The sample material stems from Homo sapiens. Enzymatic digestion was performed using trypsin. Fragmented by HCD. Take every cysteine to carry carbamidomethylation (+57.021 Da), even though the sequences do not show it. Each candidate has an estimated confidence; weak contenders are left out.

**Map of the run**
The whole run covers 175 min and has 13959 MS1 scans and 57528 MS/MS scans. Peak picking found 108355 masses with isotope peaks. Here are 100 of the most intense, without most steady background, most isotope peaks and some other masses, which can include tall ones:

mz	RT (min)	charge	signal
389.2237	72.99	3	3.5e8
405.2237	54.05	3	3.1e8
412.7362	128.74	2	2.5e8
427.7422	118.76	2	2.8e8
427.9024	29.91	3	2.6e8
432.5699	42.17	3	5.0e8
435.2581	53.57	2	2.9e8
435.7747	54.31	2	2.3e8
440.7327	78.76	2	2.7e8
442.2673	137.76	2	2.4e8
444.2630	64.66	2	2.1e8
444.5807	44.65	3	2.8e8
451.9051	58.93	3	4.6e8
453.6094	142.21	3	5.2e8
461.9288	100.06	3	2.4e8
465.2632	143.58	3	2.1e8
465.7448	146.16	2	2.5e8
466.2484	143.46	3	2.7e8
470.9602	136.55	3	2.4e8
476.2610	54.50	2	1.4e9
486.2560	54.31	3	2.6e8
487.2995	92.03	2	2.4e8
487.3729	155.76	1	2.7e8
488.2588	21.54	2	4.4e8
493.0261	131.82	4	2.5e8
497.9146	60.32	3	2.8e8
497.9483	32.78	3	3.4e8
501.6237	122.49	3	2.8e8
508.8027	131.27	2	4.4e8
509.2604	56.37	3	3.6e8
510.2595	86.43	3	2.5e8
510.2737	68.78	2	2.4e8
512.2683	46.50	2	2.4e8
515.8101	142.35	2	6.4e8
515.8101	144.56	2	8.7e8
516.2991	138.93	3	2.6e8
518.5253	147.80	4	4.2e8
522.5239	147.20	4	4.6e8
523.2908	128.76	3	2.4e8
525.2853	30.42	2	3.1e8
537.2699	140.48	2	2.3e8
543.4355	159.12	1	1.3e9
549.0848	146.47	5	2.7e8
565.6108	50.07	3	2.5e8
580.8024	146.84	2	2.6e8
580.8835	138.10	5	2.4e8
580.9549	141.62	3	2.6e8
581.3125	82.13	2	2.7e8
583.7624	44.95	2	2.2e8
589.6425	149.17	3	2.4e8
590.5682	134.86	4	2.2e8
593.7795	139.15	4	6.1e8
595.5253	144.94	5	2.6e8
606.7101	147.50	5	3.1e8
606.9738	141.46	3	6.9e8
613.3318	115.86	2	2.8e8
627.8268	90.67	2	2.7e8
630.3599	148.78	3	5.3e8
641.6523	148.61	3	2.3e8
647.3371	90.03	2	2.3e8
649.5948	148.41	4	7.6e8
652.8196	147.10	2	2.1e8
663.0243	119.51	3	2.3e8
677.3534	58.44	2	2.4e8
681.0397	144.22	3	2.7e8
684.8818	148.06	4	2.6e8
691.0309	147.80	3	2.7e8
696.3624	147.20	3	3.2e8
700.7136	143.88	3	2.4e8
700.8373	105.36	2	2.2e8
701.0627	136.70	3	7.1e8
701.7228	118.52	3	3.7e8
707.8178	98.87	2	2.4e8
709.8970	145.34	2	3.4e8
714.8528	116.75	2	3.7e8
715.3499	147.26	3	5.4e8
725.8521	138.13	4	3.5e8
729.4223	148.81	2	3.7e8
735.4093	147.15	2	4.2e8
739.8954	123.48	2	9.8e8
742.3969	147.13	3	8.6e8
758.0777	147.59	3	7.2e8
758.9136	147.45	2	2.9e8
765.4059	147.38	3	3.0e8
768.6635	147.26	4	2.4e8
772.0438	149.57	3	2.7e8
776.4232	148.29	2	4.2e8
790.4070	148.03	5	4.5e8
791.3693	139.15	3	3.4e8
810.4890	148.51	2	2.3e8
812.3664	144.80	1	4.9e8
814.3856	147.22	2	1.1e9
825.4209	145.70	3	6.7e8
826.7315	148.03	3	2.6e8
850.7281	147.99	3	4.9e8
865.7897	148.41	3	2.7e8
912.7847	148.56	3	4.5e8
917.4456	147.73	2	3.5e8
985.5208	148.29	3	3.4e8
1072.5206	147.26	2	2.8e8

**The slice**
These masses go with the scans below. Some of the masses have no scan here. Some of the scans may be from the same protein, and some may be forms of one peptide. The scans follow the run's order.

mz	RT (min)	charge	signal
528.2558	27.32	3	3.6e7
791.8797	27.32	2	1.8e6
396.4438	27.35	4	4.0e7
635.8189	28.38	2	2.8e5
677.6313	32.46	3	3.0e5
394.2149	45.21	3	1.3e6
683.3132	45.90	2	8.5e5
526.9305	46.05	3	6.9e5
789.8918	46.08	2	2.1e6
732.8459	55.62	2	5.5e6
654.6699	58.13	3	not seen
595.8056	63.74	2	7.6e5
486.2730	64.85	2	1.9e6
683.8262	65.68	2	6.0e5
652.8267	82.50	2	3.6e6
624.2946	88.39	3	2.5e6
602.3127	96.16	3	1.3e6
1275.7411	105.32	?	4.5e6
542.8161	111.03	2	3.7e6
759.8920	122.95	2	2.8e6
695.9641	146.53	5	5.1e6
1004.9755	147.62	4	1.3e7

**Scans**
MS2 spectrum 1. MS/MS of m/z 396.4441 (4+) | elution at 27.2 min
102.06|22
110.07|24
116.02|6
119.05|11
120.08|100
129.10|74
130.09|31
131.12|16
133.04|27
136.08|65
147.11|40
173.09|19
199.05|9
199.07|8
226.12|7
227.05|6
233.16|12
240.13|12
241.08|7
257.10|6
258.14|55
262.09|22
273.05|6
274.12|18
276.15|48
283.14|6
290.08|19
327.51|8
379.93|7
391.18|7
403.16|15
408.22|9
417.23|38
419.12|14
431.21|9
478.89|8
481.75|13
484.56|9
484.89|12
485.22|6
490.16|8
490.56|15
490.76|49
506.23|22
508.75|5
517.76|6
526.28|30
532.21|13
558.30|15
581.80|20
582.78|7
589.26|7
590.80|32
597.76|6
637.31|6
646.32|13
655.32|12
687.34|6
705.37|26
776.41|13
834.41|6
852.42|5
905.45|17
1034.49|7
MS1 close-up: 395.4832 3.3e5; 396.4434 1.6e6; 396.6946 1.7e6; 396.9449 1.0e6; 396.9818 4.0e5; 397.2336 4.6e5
Fragment annotation:
ion	m/z
y_1	147.11
y_2	276.15
y_7^2+	417.23
y_8^2+	490.76
y_8^3+	327.51
y_9^2+	526.28
y_10^2+	590.80
y_11^2+	655.32
y_12^3+	490.56
b_2	274.12
b_3	403.16
b_4	532.21
y_1-H2O	129.10
y_1-NH3	130.09
y_2-H2O	258.14
y_7-H2O^2+	408.22
y_8-H2O^2+	481.75
y_9-NH3^2+	517.76
y_10-H2O^2+	581.80
y_11-H2O^2+	646.32
int. CE-CO	262.09
int. CE	290.08
int. CEE	419.12
int. CEEA	490.16
E immonium	102.06
F immonium	120.08
C(cam) immonium	133.04
Matches:
1) ICEEAFARSKDEK | firm, 99%
Source protein: 2-oxoglutarate dehydrogenase complex component E1 (OGDH, Q02218)

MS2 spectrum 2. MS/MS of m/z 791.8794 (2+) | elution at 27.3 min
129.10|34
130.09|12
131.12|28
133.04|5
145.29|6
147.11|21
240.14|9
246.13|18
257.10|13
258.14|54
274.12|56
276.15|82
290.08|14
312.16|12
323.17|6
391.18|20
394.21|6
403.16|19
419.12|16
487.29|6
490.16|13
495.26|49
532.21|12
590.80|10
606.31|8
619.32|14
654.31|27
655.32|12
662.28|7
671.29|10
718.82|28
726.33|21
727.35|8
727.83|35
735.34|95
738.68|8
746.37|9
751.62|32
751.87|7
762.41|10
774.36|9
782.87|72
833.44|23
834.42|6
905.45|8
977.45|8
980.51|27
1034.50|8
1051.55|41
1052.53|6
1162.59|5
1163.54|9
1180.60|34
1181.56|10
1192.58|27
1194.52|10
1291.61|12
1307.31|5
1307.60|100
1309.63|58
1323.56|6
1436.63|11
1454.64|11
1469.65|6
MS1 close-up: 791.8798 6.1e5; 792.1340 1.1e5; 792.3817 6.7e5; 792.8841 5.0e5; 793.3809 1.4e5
The same neutral mass as scan 1, at another charge and at about the same time. Recurring here: scan 1's b_2, b_3, b_4, y_1, y_2, y_10^2+ and y_11^2+.
Fragment annotation:
ion	m/z
y_1	147.11
y_2	276.15
y_3	391.18
y_5	606.31
y_6	762.41
y_7	833.44
y_8	980.51
y_9	1051.55
y_10	1180.60
y_10^2+	590.80
y_11	1309.63
y_11^2+	655.32
y_12	1469.65
y_12^2+	735.34
b_2	274.12
b_3	403.16
b_4	532.21
b_8	977.45
b_10	1192.58
b_11	1307.60
b_11^2+	654.31
b_12	1436.63
b_12^2+	718.82
y_1-H2O	129.10
y_1-NH3	130.09
y_2-H2O	258.14
y_10-H2O	1162.59
y_11-H2O	1291.61
y_12-H2O^2+	726.33
a_2	246.13
prec-H2O^2+	782.87
int. CE	290.08
int. CEE	419.12
int. CEEA	490.16
C(cam) immonium	133.04
Matches:
1) ICEEAFARSKDEK | firm, 99%
Source protein: 2-oxoglutarate dehydrogenase complex component E1 (OGDH, Q02218)

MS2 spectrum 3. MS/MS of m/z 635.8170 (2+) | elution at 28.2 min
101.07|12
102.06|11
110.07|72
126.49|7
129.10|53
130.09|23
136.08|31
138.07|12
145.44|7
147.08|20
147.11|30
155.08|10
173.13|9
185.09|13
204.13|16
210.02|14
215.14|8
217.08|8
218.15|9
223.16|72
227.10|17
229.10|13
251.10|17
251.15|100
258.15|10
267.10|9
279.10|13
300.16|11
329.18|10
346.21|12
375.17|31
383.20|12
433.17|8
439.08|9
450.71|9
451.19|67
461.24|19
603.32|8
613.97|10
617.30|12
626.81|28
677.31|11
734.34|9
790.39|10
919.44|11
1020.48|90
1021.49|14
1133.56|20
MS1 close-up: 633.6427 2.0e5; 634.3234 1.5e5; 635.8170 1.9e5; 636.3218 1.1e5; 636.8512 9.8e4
Fragment annotation:
ion	m/z
y_1	147.11
y_2	218.15
y_3	346.21
y_4	461.24
y_6	677.31
y_7	790.39
y_8	919.44
y_9	1020.48
y_10	1133.56
b_2	251.15
y_1-H2O	129.10
y_1-NH3	130.09
y_3-NH3	329.18
a_2	223.16
prec-H2O^2+	626.81
int. LT	215.14
int. TD	217.08
Q immonium	101.07
E immonium	102.06
H immonium	110.07
Matches:
1) HLTELTDDQAK | firm, 99%
Source protein: S-adenosylhomocysteine hydrolase-like protein 1 (AHCYL1, O43865)

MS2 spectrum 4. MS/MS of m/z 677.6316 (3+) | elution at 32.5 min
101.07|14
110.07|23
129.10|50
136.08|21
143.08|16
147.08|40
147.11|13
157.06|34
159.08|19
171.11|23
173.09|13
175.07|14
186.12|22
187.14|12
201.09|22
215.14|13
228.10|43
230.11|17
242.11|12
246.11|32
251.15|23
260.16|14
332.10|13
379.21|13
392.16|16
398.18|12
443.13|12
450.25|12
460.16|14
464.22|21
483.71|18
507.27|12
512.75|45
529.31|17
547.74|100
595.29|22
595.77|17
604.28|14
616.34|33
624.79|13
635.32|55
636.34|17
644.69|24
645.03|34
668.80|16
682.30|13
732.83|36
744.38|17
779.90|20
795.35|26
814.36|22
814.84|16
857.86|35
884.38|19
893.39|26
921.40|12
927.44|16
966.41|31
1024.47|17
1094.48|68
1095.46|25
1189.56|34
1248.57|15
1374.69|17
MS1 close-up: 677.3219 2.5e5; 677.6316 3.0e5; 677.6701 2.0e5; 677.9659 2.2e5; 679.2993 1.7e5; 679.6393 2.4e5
Fragment annotation:
ion	m/z
y_1	147.11
y_4	529.31
y_5	616.34
y_11	1248.57
y_11^2+	624.79
y_12^2+	682.30
y_13^2+	732.83
y_14^2+	814.36
y_15^2+	857.86
y_16^2+	893.39
b_2	175.07
b_3	246.11
y_1-H2O	129.10
y_16-H2O^2+	884.38
b_2-H2O	157.06
b_3-H2O	228.10
a_2	147.08
int. SAA	230.11
Y immonium	136.08
Matches:
1) SSAASYTDSSDDEVSPREK | firm, 99%
Source protein: S-adenosylhomocysteine hydrolase-like protein 1 (AHCYL1, O43865)

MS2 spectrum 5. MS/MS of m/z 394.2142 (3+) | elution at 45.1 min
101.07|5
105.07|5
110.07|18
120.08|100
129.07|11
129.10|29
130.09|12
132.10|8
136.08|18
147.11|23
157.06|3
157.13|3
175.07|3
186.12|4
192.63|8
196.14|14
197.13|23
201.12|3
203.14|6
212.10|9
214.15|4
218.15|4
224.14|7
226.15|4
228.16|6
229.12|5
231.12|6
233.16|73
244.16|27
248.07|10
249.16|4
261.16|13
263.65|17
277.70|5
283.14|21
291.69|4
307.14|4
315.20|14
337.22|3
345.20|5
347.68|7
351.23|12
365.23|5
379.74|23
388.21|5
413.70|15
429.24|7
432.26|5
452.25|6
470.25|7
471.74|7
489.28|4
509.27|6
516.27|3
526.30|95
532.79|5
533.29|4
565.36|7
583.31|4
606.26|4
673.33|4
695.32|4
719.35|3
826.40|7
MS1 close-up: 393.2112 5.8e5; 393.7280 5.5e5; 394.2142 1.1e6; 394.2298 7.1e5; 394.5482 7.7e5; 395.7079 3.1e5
Fragment annotation:
ion	m/z
y_1	132.10
y_2	203.14
y_5	583.31
y_7	826.40
y_7^2+	413.70
y_8^2+	470.25
y_6-NH3^2+	347.68
b_2-H2O	224.14
b_3-H2O	337.22
b_4-H2O	452.25
b_9-H2O^2+	516.27
a_1	101.07
a_2	214.15
prec-H2O^3+	388.21
H immonium	110.07
Matches:
1) QIIDQDKHAL | fair, 80%
Source protein: Tight junction protein 1 (TJP1, Q07157), if the peptide is right

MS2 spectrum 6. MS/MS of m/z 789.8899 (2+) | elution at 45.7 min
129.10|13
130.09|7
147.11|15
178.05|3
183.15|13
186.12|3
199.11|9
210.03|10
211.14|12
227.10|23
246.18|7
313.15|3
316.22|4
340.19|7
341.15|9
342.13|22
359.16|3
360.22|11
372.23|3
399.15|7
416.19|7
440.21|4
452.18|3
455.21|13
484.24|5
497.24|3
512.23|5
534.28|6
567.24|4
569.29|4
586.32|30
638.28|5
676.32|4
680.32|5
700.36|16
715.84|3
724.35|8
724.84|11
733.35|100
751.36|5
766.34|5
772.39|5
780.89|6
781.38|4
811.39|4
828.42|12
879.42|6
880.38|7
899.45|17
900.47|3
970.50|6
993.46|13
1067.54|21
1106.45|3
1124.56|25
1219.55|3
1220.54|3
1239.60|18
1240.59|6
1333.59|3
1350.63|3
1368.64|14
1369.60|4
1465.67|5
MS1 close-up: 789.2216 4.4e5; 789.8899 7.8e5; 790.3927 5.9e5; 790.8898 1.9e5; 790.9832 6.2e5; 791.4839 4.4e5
Fragment annotation:
ion	m/z
y_1	147.11
y_2	246.18
y_3	360.22
y_5	586.32
y_6	700.36
y_7	828.42
y_8	899.45
y_9	970.50
y_10	1067.54
y_10^2+	534.28
y_11	1124.56
y_12	1239.60
y_13	1368.64
y_14	1465.67
y_14^2+	733.35
b_2	211.14
b_3	340.19
b_4	455.21
b_5	512.23
b_7	680.32
b_8	751.36
b_9	879.42
b_10	993.46
b_12	1219.55
b_13	1333.59
y_1-H2O	129.10
y_1-NH3	130.09
y_5-NH3	569.29
y_7-NH3	811.39
y_13-H2O	1350.63
y_14-H2O^2+	724.35
y_14-NH3^2+	724.84
a_2	183.15
a_5	484.24
prec-H2O^2+	780.89
prec-NH3^2+	781.38
int. PE-CO	199.11
int. PE	227.10
int. NPE	341.15
int. PED	342.13
int. PENV	440.21
int. PEDGPA	567.24
Matches:
1) IPEDGPAAQNPENVK | firm, 99%
Source protein: 2-oxoglutarate dehydrogenase complex component E1 (OGDH, Q02218)

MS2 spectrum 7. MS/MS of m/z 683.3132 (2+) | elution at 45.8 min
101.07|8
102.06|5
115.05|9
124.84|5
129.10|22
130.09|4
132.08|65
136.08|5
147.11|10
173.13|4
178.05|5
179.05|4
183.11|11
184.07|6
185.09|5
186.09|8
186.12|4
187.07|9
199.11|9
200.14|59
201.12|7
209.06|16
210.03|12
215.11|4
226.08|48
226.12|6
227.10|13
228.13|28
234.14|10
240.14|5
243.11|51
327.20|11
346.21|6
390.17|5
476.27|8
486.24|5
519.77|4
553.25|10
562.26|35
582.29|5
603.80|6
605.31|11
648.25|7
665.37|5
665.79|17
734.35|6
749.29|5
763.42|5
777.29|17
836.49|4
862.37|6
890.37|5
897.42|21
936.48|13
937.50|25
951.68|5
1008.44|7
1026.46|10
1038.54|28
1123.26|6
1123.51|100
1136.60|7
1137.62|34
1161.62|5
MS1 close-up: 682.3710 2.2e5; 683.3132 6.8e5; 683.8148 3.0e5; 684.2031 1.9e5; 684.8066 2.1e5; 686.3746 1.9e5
Fragment annotation:
ion	m/z
y_1	147.11
y_2	234.14
y_4	476.27
y_5	605.31
y_6	734.35
y_7	897.42
y_8	1026.46
y_9	1123.51
y_9^2+	562.26
b_2	243.11
y_1-H2O	129.10
y_1-NH3	130.09
y_8-H2O	1008.44
y_9-H2O^2+	553.25
b_2-NH3	226.08
a_2	215.11
int. PEY	390.17
int. PEYEE	648.25
int. PEYEEE	777.29
Q immonium	101.07
E immonium	102.06
Y immonium	136.08
Matches:
1) NQPEYEEEISK | firm, 99%
Source protein: 2-oxoglutarate dehydrogenase complex component E1 (OGDH, Q02218)

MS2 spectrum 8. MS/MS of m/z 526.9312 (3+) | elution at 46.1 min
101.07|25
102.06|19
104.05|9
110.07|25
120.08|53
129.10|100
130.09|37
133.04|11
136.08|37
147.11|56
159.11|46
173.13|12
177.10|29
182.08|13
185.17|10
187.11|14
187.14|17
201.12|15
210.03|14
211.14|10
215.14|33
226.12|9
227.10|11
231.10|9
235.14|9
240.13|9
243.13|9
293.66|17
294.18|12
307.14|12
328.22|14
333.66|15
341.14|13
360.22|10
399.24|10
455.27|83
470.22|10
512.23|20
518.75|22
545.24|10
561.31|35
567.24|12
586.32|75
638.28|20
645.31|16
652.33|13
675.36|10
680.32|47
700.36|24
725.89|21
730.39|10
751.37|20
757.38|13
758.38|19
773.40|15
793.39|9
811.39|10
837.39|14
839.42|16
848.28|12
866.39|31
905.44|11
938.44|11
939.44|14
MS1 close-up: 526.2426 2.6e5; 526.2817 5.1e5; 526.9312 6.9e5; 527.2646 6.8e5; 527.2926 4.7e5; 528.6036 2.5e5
The same neutral mass as scan 6, at another charge and at about the same time. The peaks in common include scan 6's b_2, b_5, b_7, b_8, y_1, y_3, y_5 and y_6.
Fragment annotation:
ion	m/z
y_1	147.11
y_3	360.22
y_5	586.32
y_5^2+	293.66
y_6	700.36
b_2	211.14
b_5	512.23
b_7	680.32
b_8	751.37
y_1-H2O	129.10
y_1-NH3	130.09
y_7-NH3	811.39
a_7	652.33
int. GPA	226.12
int. PAA	240.13
int. NPE	341.14
int. PEDGPA	567.24
Q immonium	101.07
E immonium	102.06
Matches:
1) IPEDGPAAQNPENVK | firm, 99%
Source protein: 2-oxoglutarate dehydrogenase complex component E1 (OGDH, Q02218)

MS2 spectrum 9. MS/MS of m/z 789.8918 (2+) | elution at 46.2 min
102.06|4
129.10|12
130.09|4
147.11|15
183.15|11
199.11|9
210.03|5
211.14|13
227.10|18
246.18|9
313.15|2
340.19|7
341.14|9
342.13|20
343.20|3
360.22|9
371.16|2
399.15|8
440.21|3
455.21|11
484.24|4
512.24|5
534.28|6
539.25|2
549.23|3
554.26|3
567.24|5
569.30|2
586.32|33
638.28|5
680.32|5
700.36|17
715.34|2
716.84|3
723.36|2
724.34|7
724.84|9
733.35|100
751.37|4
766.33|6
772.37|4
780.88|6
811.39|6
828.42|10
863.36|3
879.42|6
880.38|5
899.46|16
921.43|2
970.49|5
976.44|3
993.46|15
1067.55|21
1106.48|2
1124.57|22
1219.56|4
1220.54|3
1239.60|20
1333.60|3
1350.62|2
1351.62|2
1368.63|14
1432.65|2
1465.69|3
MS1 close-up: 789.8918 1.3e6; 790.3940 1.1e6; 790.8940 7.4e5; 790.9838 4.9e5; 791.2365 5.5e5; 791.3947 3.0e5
The same neutral mass as scan 8, in a different charge state and at about the same time. Recurring here: scan 8's b_2, b_5, b_7, b_8, y_1, y_3, y_5 and y_6.
Fragment annotation:
ion	m/z
y_1	147.11
y_2	246.18
y_3	360.22
y_5	586.32
y_6	700.36
y_7	828.42
y_8	899.46
y_9	970.49
y_10	1067.55
y_10^2+	534.28
y_11	1124.57
y_12	1239.60
y_13	1368.63
y_14	1465.69
y_14^2+	733.35
b_2	211.14
b_3	340.19
b_4	455.21
b_5	512.24
b_7	680.32
b_8	751.37
b_9	879.42
b_10	993.46
b_12	1219.56
b_13	1333.60
y_1-H2O	129.10
y_1-NH3	130.09
y_3-NH3	343.20
y_5-NH3	569.30
y_7-NH3	811.39
y_13-H2O	1350.62
y_13-NH3	1351.62
y_14-H2O^2+	724.34
y_14-NH3^2+	724.84
b_10-NH3	976.44
a_2	183.15
a_5	484.24
a_8	723.36
prec-H2O^2+	780.88
int. PE-CO	199.11
int. PE	227.10
int. NPE	341.14
int. PED	342.13
int. PEDG	399.15
int. PENV	440.21
int. PEDGPA	567.24
E immonium	102.06
Matches:
1) IPEDGPAAQNPENVK | firm, 99%
Source protein: 2-oxoglutarate dehydrogenase complex component E1 (OGDH, Q02218)

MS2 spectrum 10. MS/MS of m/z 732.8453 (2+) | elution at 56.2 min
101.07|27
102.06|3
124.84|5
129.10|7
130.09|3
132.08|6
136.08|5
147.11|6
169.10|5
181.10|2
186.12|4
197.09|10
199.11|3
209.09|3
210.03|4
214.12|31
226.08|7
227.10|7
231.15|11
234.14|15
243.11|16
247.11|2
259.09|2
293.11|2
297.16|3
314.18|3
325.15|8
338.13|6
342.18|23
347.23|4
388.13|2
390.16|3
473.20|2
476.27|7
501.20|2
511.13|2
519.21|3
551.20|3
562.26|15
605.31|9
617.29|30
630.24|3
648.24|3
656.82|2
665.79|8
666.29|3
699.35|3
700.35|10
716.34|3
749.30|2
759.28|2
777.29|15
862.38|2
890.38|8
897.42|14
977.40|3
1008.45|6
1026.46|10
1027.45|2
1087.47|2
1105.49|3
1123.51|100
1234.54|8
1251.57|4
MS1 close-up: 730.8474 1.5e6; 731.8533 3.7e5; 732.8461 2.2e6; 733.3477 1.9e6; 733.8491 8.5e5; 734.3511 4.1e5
Against scan 7, the neutral mass is about 99.06 Da heavier. Recurring here: scan 7's y_1, y_2, y_4, y_5, y_7, y_8, y_9 and y_9^2+. Moved by the same mass: that scan's b_2 to 342.18 (b_3 here).
Fragment annotation:
ion	m/z
y_1	147.11
y_2	234.14
y_3	347.23
y_4	476.27
y_5	605.31
y_7	897.42
y_8	1026.46
y_9	1123.51
y_9^2+	562.26
y_10	1251.57
b_2	214.12
b_3	342.18
y_1-H2O	129.10
y_1-NH3	130.09
y_6-H2O	716.34
y_8-H2O	1008.45
y_10-NH3	1234.54
y_10-H2O^2+	617.29
b_2-NH3	197.09
b_3-NH3	325.15
a_2	186.12
a_3	314.18
int. PE-CO	199.11
int. PE-H2O	209.09
int. PE	227.10
int. NQ	243.11
int. EE	259.09
int. EY	293.11
int. EEE	388.13
int. PEY	390.16
int. PEYE	519.21
int. EYEE	551.20
int. PEYEEE	777.29
Q immonium	101.07
E immonium	102.06
Y immonium	136.08
Matches:
1) VNQPEYEEEISK | firm, 99%
Source protein: 2-oxoglutarate dehydrogenase complex component E1 (OGDH, Q02218)

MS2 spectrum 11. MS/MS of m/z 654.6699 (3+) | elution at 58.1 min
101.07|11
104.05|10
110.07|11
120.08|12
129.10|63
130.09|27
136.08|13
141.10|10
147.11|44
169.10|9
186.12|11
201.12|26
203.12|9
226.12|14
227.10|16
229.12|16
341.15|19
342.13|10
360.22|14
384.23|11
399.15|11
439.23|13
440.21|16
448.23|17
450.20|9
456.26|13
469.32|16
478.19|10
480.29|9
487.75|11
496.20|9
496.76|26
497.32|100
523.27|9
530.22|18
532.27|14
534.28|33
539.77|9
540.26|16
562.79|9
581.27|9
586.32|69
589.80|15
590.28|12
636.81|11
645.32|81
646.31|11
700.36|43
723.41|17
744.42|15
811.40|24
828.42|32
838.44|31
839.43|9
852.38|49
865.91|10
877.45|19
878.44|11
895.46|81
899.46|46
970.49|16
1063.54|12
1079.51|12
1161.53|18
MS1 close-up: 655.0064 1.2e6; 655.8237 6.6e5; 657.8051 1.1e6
Against scan 8, the neutral mass is about 383.22 Da heavier. Shared peaks include scan 8's y_1, y_3, y_5 and y_6. Moved by the same mass: that scan's b_5 to 895.46 (b_8 here), b_7 to 1063.54 (b_10 here).
Fragment annotation:
ion	m/z
y_1	147.11
y_3	360.22
y_5	586.32
y_6	700.36
y_7	828.42
y_8	899.46
y_9	970.49
y_10^2+	534.28
y_11^2+	562.79
y_16^2+	839.43
b_3	384.23
b_4	497.32
b_6	723.41
b_7	838.44
b_8	895.46
b_8^2+	448.23
b_9^2+	496.76
b_10	1063.54
b_10^2+	532.27
y_1-H2O	129.10
y_1-NH3	130.09
y_7-NH3	811.40
b_4-NH3	480.29
b_8-H2O	877.45
b_8-NH3	878.44
b_8-H2O^2+	439.23
b_9-H2O^2+	487.75
b_10-H2O^2+	523.27
a_1	101.07
a_4	469.32
int. PA-CO	141.10
int. PA	169.10
int. GPA	226.12
int. PE	227.10
int. NPE	341.15
int. PED	342.13
int. PEDG	399.15
int. PENV	440.21
int. PEDGP	496.20
Matches:
1) QRVIPEDGPAAQNPENVK | firm, 99%
Source protein: 2-oxoglutarate dehydrogenase complex component E1 (OGDH, Q02218)

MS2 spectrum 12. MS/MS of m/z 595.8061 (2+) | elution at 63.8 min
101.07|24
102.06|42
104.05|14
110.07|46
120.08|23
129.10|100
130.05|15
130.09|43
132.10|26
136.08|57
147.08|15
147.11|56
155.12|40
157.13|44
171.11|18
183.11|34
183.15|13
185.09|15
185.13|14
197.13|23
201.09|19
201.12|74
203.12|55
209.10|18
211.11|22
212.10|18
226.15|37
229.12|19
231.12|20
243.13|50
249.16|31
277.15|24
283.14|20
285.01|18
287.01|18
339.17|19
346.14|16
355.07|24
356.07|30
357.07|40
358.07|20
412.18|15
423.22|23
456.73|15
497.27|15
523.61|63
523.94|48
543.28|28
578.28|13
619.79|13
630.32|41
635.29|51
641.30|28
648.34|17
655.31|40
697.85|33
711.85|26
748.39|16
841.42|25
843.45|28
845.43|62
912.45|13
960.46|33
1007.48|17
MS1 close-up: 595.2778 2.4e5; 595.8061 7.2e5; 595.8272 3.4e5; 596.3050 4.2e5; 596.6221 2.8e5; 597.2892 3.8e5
Fragment annotation:
ion	m/z
y_1	132.10
y_5	543.28
b_2	229.12
b_5	648.34
y_2-H2O	243.13
b_2-H2O	211.11
b_3-H2O	339.17
b_5-H2O	630.32
b_7-H2O	841.42
b_8-H2O	912.45
b_8-H2O^2+	456.73
a_1	102.06
a_2	201.12
int. PNA	283.14
int. PNAE	412.18
Q immonium	101.07
Y immonium	136.08
Matches:
1) EVQKYPNAEL | tentative, 60%
Source protein: 2-oxoglutarate dehydrogenase complex component E1 (OGDH, Q02218), if the peptide is right

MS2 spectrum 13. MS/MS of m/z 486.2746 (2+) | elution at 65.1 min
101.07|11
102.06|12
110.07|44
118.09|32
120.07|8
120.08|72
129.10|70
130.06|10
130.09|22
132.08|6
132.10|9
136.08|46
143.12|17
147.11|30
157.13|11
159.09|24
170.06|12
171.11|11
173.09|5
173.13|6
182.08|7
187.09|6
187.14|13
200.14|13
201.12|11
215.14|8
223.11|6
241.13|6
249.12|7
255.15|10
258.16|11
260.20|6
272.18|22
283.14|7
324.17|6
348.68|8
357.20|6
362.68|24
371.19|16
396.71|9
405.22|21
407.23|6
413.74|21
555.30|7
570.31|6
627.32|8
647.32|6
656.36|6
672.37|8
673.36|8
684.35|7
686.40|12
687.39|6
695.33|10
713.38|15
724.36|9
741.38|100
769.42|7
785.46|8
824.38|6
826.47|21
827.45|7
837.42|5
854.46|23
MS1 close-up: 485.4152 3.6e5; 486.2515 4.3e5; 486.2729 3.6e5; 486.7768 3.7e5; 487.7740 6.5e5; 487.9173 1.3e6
Fragment annotation:
ion	m/z
y_1	118.09
y_6	686.40
y_7	785.46
b_4	570.31
b_5	684.35
b_6	741.38
b_6^2+	371.19
b_7	854.46
b_6-NH3	724.36
b_6-NH3^2+	362.68
b_7-NH3	837.42
a_2	258.16
a_5	656.36
a_6	713.38
a_7	826.47
Q immonium	101.07
W immonium	159.09
Matches:
1) WVRQNGIV | firm, 99%
Source protein: 2-oxoglutarate dehydrogenase complex component E1 (OGDH, Q02218)

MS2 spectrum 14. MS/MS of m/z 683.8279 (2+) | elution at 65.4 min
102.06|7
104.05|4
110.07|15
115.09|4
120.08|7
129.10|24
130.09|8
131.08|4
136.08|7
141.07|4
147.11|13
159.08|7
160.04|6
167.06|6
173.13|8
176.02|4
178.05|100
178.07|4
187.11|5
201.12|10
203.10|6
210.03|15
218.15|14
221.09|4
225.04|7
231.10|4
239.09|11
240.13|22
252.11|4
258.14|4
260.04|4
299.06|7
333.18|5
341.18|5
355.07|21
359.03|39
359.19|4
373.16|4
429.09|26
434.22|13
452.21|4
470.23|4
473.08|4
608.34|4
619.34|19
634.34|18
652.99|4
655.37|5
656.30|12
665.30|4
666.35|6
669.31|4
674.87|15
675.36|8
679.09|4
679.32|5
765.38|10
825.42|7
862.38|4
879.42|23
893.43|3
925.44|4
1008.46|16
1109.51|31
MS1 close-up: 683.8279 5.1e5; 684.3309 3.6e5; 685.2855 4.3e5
Fragment annotation:
ion	m/z
y_1	147.11
y_2	218.15
y_3	333.18
y_4	434.22
y_6	634.34
y_7	765.38
y_8	879.42
y_9	1008.46
y_10	1109.51
b_2	159.08
b_3	258.14
b_4	359.19
y_1-H2O	129.10
y_1-NH3	130.09
y_2-NH3	201.12
y_8-NH3	862.38
b_2-H2O	141.07
b_3-H2O	240.13
b_4-H2O	341.18
b_5-H2O	470.23
a_2	131.08
E immonium	102.06
M immonium	104.05
Matches:
1) GTVTENMSLTDAK | firm, 99%
Source protein: Tight junction protein 1 (TJP1, Q07157)

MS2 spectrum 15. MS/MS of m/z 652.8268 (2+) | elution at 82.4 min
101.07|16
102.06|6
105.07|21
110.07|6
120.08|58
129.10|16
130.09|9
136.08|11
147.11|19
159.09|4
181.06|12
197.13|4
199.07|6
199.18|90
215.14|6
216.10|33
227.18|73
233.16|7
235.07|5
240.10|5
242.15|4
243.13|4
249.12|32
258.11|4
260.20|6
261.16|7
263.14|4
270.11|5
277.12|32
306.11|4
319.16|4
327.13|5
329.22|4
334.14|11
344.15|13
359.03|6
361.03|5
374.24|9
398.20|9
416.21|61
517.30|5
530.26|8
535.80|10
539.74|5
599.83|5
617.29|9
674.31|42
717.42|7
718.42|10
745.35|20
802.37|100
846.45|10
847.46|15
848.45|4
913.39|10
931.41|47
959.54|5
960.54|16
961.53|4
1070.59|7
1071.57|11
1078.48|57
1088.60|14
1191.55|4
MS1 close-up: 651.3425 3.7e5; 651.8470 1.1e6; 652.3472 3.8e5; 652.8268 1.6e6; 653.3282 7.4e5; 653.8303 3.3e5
Fragment annotation:
ion	m/z
y_1	147.11
y_3	319.16
y_4	416.21
y_5	530.26
y_6	617.29
y_7	674.31
y_8	745.35
y_9	802.37
y_10	931.41
y_11	1078.48
y_11^2+	539.74
b_2	227.18
b_3	374.24
y_1-H2O	129.10
y_1-NH3	130.09
y_4-H2O	398.20
y_10-H2O	913.39
a_2	199.18
int. LF-CO	233.16
int. EGA-H2O	240.10
int. FE-CO	249.12
int. EGA	258.11
int. LF	261.16
int. PGD	270.11
int. FE	277.12
int. FEG	334.14
E immonium	102.06
F immonium	120.08
Matches:
1) LLFEGAGSNPGDK | firm, 99%
Source protein: V-type proton ATPase subunit d 1 (ATP6V0D1, P61421)
Likely interfering peptide: SQQLESLQEIK (2+, m/z 651.85): b_2 216.10, y_2 260.20, b_3 344.15, y_4 517.30, y_6 717.42, y_7 846.45, y_8 959.54

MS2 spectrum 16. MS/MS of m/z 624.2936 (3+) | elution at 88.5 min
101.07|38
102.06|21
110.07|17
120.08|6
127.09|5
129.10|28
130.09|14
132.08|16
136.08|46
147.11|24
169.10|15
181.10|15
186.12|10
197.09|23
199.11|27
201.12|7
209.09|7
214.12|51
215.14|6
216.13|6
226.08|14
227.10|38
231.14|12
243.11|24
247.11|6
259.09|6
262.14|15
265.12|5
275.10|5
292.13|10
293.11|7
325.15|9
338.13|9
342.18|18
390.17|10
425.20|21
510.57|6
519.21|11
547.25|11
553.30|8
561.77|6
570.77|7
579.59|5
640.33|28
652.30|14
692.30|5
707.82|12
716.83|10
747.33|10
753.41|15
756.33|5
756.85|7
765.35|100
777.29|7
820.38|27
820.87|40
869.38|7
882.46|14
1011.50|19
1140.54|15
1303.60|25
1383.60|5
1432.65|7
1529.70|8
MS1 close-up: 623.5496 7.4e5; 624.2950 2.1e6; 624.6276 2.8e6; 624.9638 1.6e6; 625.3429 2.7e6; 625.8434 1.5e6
Compared with scan 10, this peptide measures about 406.18 Da heavier. Shared peaks include that scan's b_2, b_3 and y_1. Shifted by that mass: scan 10's y_2 to 640.33 (y_5 here), y_3 to 753.41 (y_6 here), y_4 to 882.46 (y_7 here), y_5 to 1011.50 (y_8 here), y_7 to 1303.60 (y_10 here).
Fragment annotation:
ion	m/z
y_1	147.11
y_2	262.14
y_3	425.20
y_4	553.30
y_5	640.33
y_6	753.41
y_7	882.46
y_8	1011.50
y_9	1140.54
y_9^2+	570.77
y_10	1303.60
y_10^2+	652.30
y_11	1432.65
y_11^2+	716.83
y_12	1529.70
y_12^2+	765.35
y_12^3+	510.57
b_2	214.12
b_3	342.18
y_1-H2O	129.10
y_1-NH3	130.09
y_9-H2O^2+	561.77
y_11-H2O^2+	707.82
y_13-H2O^2+	820.38
y_13-NH3^2+	820.87
b_2-NH3	197.09
b_3-NH3	325.15
a_2	186.12
int. PE-CO	199.11
int. IS	201.12
int. PE-H2O	209.09
int. SK	216.13
int. PE	227.10
int. NQ	243.11
int. EE	259.09
int. EY-CO	265.12
int. EY-H2O	275.10
int. EY	293.11
int. PEY	390.17
int. PEYE	519.21
int. PEYEEE	777.29
Q immonium	101.07
E immonium	102.06
Y immonium	136.08
Matches:
1) VNQPEYEEEISKYDK | firm, 99%
Source protein: 2-oxoglutarate dehydrogenase complex component E1 (OGDH, Q02218)

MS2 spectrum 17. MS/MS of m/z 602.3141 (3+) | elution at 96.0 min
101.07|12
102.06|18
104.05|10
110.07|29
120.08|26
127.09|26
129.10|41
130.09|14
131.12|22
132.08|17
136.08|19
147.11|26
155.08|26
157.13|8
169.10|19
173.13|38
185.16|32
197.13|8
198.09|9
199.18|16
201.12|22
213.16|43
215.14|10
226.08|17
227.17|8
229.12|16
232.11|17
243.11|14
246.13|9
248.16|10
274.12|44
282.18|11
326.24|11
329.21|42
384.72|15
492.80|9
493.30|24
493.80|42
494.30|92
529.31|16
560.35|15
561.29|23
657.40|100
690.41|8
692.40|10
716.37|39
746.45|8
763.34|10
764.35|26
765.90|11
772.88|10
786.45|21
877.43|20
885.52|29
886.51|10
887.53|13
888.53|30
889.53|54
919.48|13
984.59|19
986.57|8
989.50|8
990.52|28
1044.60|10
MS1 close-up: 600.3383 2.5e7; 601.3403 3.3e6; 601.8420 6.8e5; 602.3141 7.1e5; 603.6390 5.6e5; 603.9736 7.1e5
Fragment annotation:
ion	m/z
y_1	147.11
y_6	690.41
y_8	919.48
y_13^2+	716.37
y_14^2+	765.90
b_2	274.12
y_1-H2O	129.10
y_1-NH3	130.09
a_2	246.13
Q immonium	101.07
M immonium	104.05
Matches:
1) LCVPAMNVNDSVTKQK as its M+1 isotope | fair, 65%
Source protein: S-adenosylhomocysteine hydrolase-like protein 1 (AHCYL1, O43865) (or a close relative), if the peptide is right

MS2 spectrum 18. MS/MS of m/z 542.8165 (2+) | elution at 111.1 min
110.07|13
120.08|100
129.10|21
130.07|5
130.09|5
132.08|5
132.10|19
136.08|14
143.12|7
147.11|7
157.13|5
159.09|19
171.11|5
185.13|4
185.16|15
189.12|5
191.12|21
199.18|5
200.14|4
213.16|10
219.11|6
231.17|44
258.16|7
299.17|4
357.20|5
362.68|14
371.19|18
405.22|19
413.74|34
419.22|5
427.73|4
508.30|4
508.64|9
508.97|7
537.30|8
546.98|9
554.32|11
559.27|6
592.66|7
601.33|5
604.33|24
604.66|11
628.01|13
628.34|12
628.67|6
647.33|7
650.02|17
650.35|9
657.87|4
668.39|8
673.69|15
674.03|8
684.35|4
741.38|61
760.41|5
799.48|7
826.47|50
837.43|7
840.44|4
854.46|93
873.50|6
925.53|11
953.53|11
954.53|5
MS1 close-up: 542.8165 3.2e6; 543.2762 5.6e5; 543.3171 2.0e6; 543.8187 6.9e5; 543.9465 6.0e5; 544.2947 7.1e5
Compared with scan 13, this peptide measures about 113.08 Da heavier. Recurring here: that scan's b_5, b_6, b_6^2+ and b_7. Shifted by that mass: that scan's y_1 to 231.17 (y_2 here), y_6 to 799.48 (y_7 here).
Fragment annotation:
ion	m/z
y_1	132.10
y_2	231.17
y_7	799.48
b_5	684.35
b_6	741.38
b_6^2+	371.19
b_7	854.46
b_7^2+	427.73
b_8	953.53
y_2-H2O	213.16
b_6-NH3^2+	362.68
b_7-NH3	837.43
b_7-NH3^2+	419.22
a_2	258.16
a_7	826.47
a_8	925.53
W immonium	159.09
Matches:
1) WVRQNGIVL | firm, 98%
Source protein: 2-oxoglutarate dehydrogenase complex component E1 (OGDH, Q02218)

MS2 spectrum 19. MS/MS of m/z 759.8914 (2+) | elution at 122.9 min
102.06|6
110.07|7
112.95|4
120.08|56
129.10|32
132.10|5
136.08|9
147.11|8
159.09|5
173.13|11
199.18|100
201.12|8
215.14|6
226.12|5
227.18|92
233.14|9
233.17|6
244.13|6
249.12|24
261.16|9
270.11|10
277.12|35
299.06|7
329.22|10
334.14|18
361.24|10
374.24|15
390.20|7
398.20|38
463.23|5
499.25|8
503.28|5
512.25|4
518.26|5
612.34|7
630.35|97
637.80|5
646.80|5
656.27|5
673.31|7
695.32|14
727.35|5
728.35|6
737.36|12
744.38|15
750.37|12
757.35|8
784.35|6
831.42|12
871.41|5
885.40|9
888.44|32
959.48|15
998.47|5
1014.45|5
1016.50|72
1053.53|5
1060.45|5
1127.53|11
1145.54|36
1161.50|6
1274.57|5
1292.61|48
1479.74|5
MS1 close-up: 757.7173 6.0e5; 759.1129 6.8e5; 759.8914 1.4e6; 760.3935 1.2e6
Relative to scan 15, this peptide measures about 214.13 Da heavier. Recurring here: scan 15's b_2 and b_3. Moved by the same mass: scan 15's y_1 to 361.24 (y_3 here), y_4 to 630.35 (y_6 here), y_5 to 744.38 (y_7 here), y_6 to 831.42 (y_8 here), y_7 to 888.44 (y_9 here).
Fragment annotation:
ion	m/z
y_1	132.10
y_3	361.24
y_6	630.35
y_7	744.38
y_8	831.42
y_9	888.44
y_10	959.48
y_11	1016.50
y_12	1145.54
y_13	1292.61
b_2	227.18
b_3	374.24
b_4	503.28
y_2-H2O	215.14
y_6-H2O	612.34
y_9-NH3	871.41
y_12-H2O	1127.53
y_13-H2O^2+	637.80
a_2	199.18
int. LF-CO	233.17
int. DK	244.13
int. FE-CO	249.12
int. LF	261.16
int. PGD	270.11
int. FE	277.12
int. FEG	334.14
int. LFE	390.20
int. PGDK	398.20
int. PGDKT	499.25
E immonium	102.06
F immonium	120.08
Matches:
1) LLFEGAGSNPGDKTL | firm, 99%
Source protein: V-type proton ATPase subunit d 1 (ATP6V0D1, P61421)

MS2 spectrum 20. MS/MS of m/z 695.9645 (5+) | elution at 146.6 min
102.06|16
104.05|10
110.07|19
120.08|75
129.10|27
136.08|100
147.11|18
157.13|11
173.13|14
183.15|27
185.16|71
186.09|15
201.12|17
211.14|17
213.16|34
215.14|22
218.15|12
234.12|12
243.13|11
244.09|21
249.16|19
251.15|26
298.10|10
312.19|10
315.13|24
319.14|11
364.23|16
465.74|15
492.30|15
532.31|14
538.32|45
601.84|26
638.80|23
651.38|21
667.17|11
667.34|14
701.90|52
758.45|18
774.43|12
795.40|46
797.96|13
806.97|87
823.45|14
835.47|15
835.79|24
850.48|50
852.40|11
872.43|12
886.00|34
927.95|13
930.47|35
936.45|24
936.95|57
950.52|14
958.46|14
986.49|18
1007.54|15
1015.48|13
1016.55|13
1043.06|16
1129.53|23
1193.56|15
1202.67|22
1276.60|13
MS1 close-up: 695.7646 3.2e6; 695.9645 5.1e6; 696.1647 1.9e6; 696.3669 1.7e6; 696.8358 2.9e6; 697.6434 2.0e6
Fragment annotation:
ion	m/z
y_1	147.11
y_10	1202.67
y_10^2+	601.84
y_11^2+	651.38
y_12^2+	701.90
y_14^2+	806.97
y_14^3+	538.32
y_15^2+	850.48
y_16^2+	886.00
y_17^2+	950.52
y_18^2+	1007.54
y_19^2+	1043.06
b_2	251.15
b_3	364.23
b_4	492.30
b_7	795.40
b_8	958.46
b_9	1015.48
b_10	1129.53
b_11	1276.60
b_11^2+	638.80
b_15^2+	852.40
b_27^3+	986.49
y_1-H2O	129.10
y_14-H2O^2+	797.96
a_8	930.47
int. TV-CO	173.13
int. PL-CO	183.15
int. VI-CO	185.16
int. AN	186.09
int. TV	201.12
int. PL	211.14
int. VI	213.16
int. LT	215.14
int. NE	244.09
int. PLT	312.19
int. ANE	315.13
int. GNF	319.14
E immonium	102.06
H immonium	110.07
F immonium	120.08
Y immonium	136.08
Matches:
1) LHLQSTDYGNFLANEASPLTVSVIDDRLKEK as its M+2 isotope | firm, 99%
Source protein: V-type proton ATPase subunit d 1 (ATP6V0D1, P61421)

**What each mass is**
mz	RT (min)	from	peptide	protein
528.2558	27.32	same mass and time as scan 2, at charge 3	ICEEAFARSKDEK	OGDH
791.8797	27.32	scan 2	ICEEAFARSKDEK	OGDH
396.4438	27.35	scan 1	ICEEAFARSKDEK	OGDH
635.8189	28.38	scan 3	HLTELTDDQAK	AHCYL1
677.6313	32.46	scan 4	SSAASYTDSSDDEVSPREK	AHCYL1
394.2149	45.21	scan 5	QIIDQDKHAL (uncertain)	TJP1, if the peptide is right
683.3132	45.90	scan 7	NQPEYEEEISK	OGDH
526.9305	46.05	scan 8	IPEDGPAAQNPENVK	OGDH
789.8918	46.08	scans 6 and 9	IPEDGPAAQNPENVK	OGDH
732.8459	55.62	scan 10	VNQPEYEEEISK	OGDH
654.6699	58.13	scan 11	QRVIPEDGPAAQNPENVK	OGDH
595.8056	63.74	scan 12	EVQKYPNAEL (uncertain)	OGDH, if the peptide is right
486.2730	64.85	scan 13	WVRQNGIV	OGDH
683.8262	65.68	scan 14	GTVTENMSLTDAK	TJP1
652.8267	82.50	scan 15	LLFEGAGSNPGDK	ATP6V0D1
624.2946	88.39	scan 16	VNQPEYEEEISKYDK	OGDH
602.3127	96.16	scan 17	LCVPAMNVNDSVTKQK as its M+1 isotope (uncertain)	AHCYL1 (or a close relative), if the peptide is right
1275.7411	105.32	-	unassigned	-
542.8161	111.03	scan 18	WVRQNGIVL	OGDH
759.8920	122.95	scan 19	LLFEGAGSNPGDKTL	ATP6V0D1
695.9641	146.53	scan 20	LHLQSTDYGNFLANEASPLTVSVIDDRLKEK as its M+2 isotope	ATP6V0D1
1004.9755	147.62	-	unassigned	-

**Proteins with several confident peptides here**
- Scans 1, 2, 6, 7, 8, 9, 10, 11, 13, 16 and 18: 8 peptides of 2-oxoglutarate dehydrogenase complex component E1 (OGDH, Q02218). These scans cover residues 550-577, 769-777 and 882-899 of its 1023 residues. Scan 12 may belong here too.
- Scans 3 and 4: 2 peptides of S-adenosylhomocysteine hydrolase-like protein 1 (AHCYL1, O43865). These scans cover residues 76-94 and 503-513 of its 530 residues. Scan 17 may belong here too.
- Scans 15, 19 and 20: 3 peptides of V-type proton ATPase subunit d 1 (ATP6V0D1, P61421). These scans cover residues 47-77 and 276-290 of its 351 residues.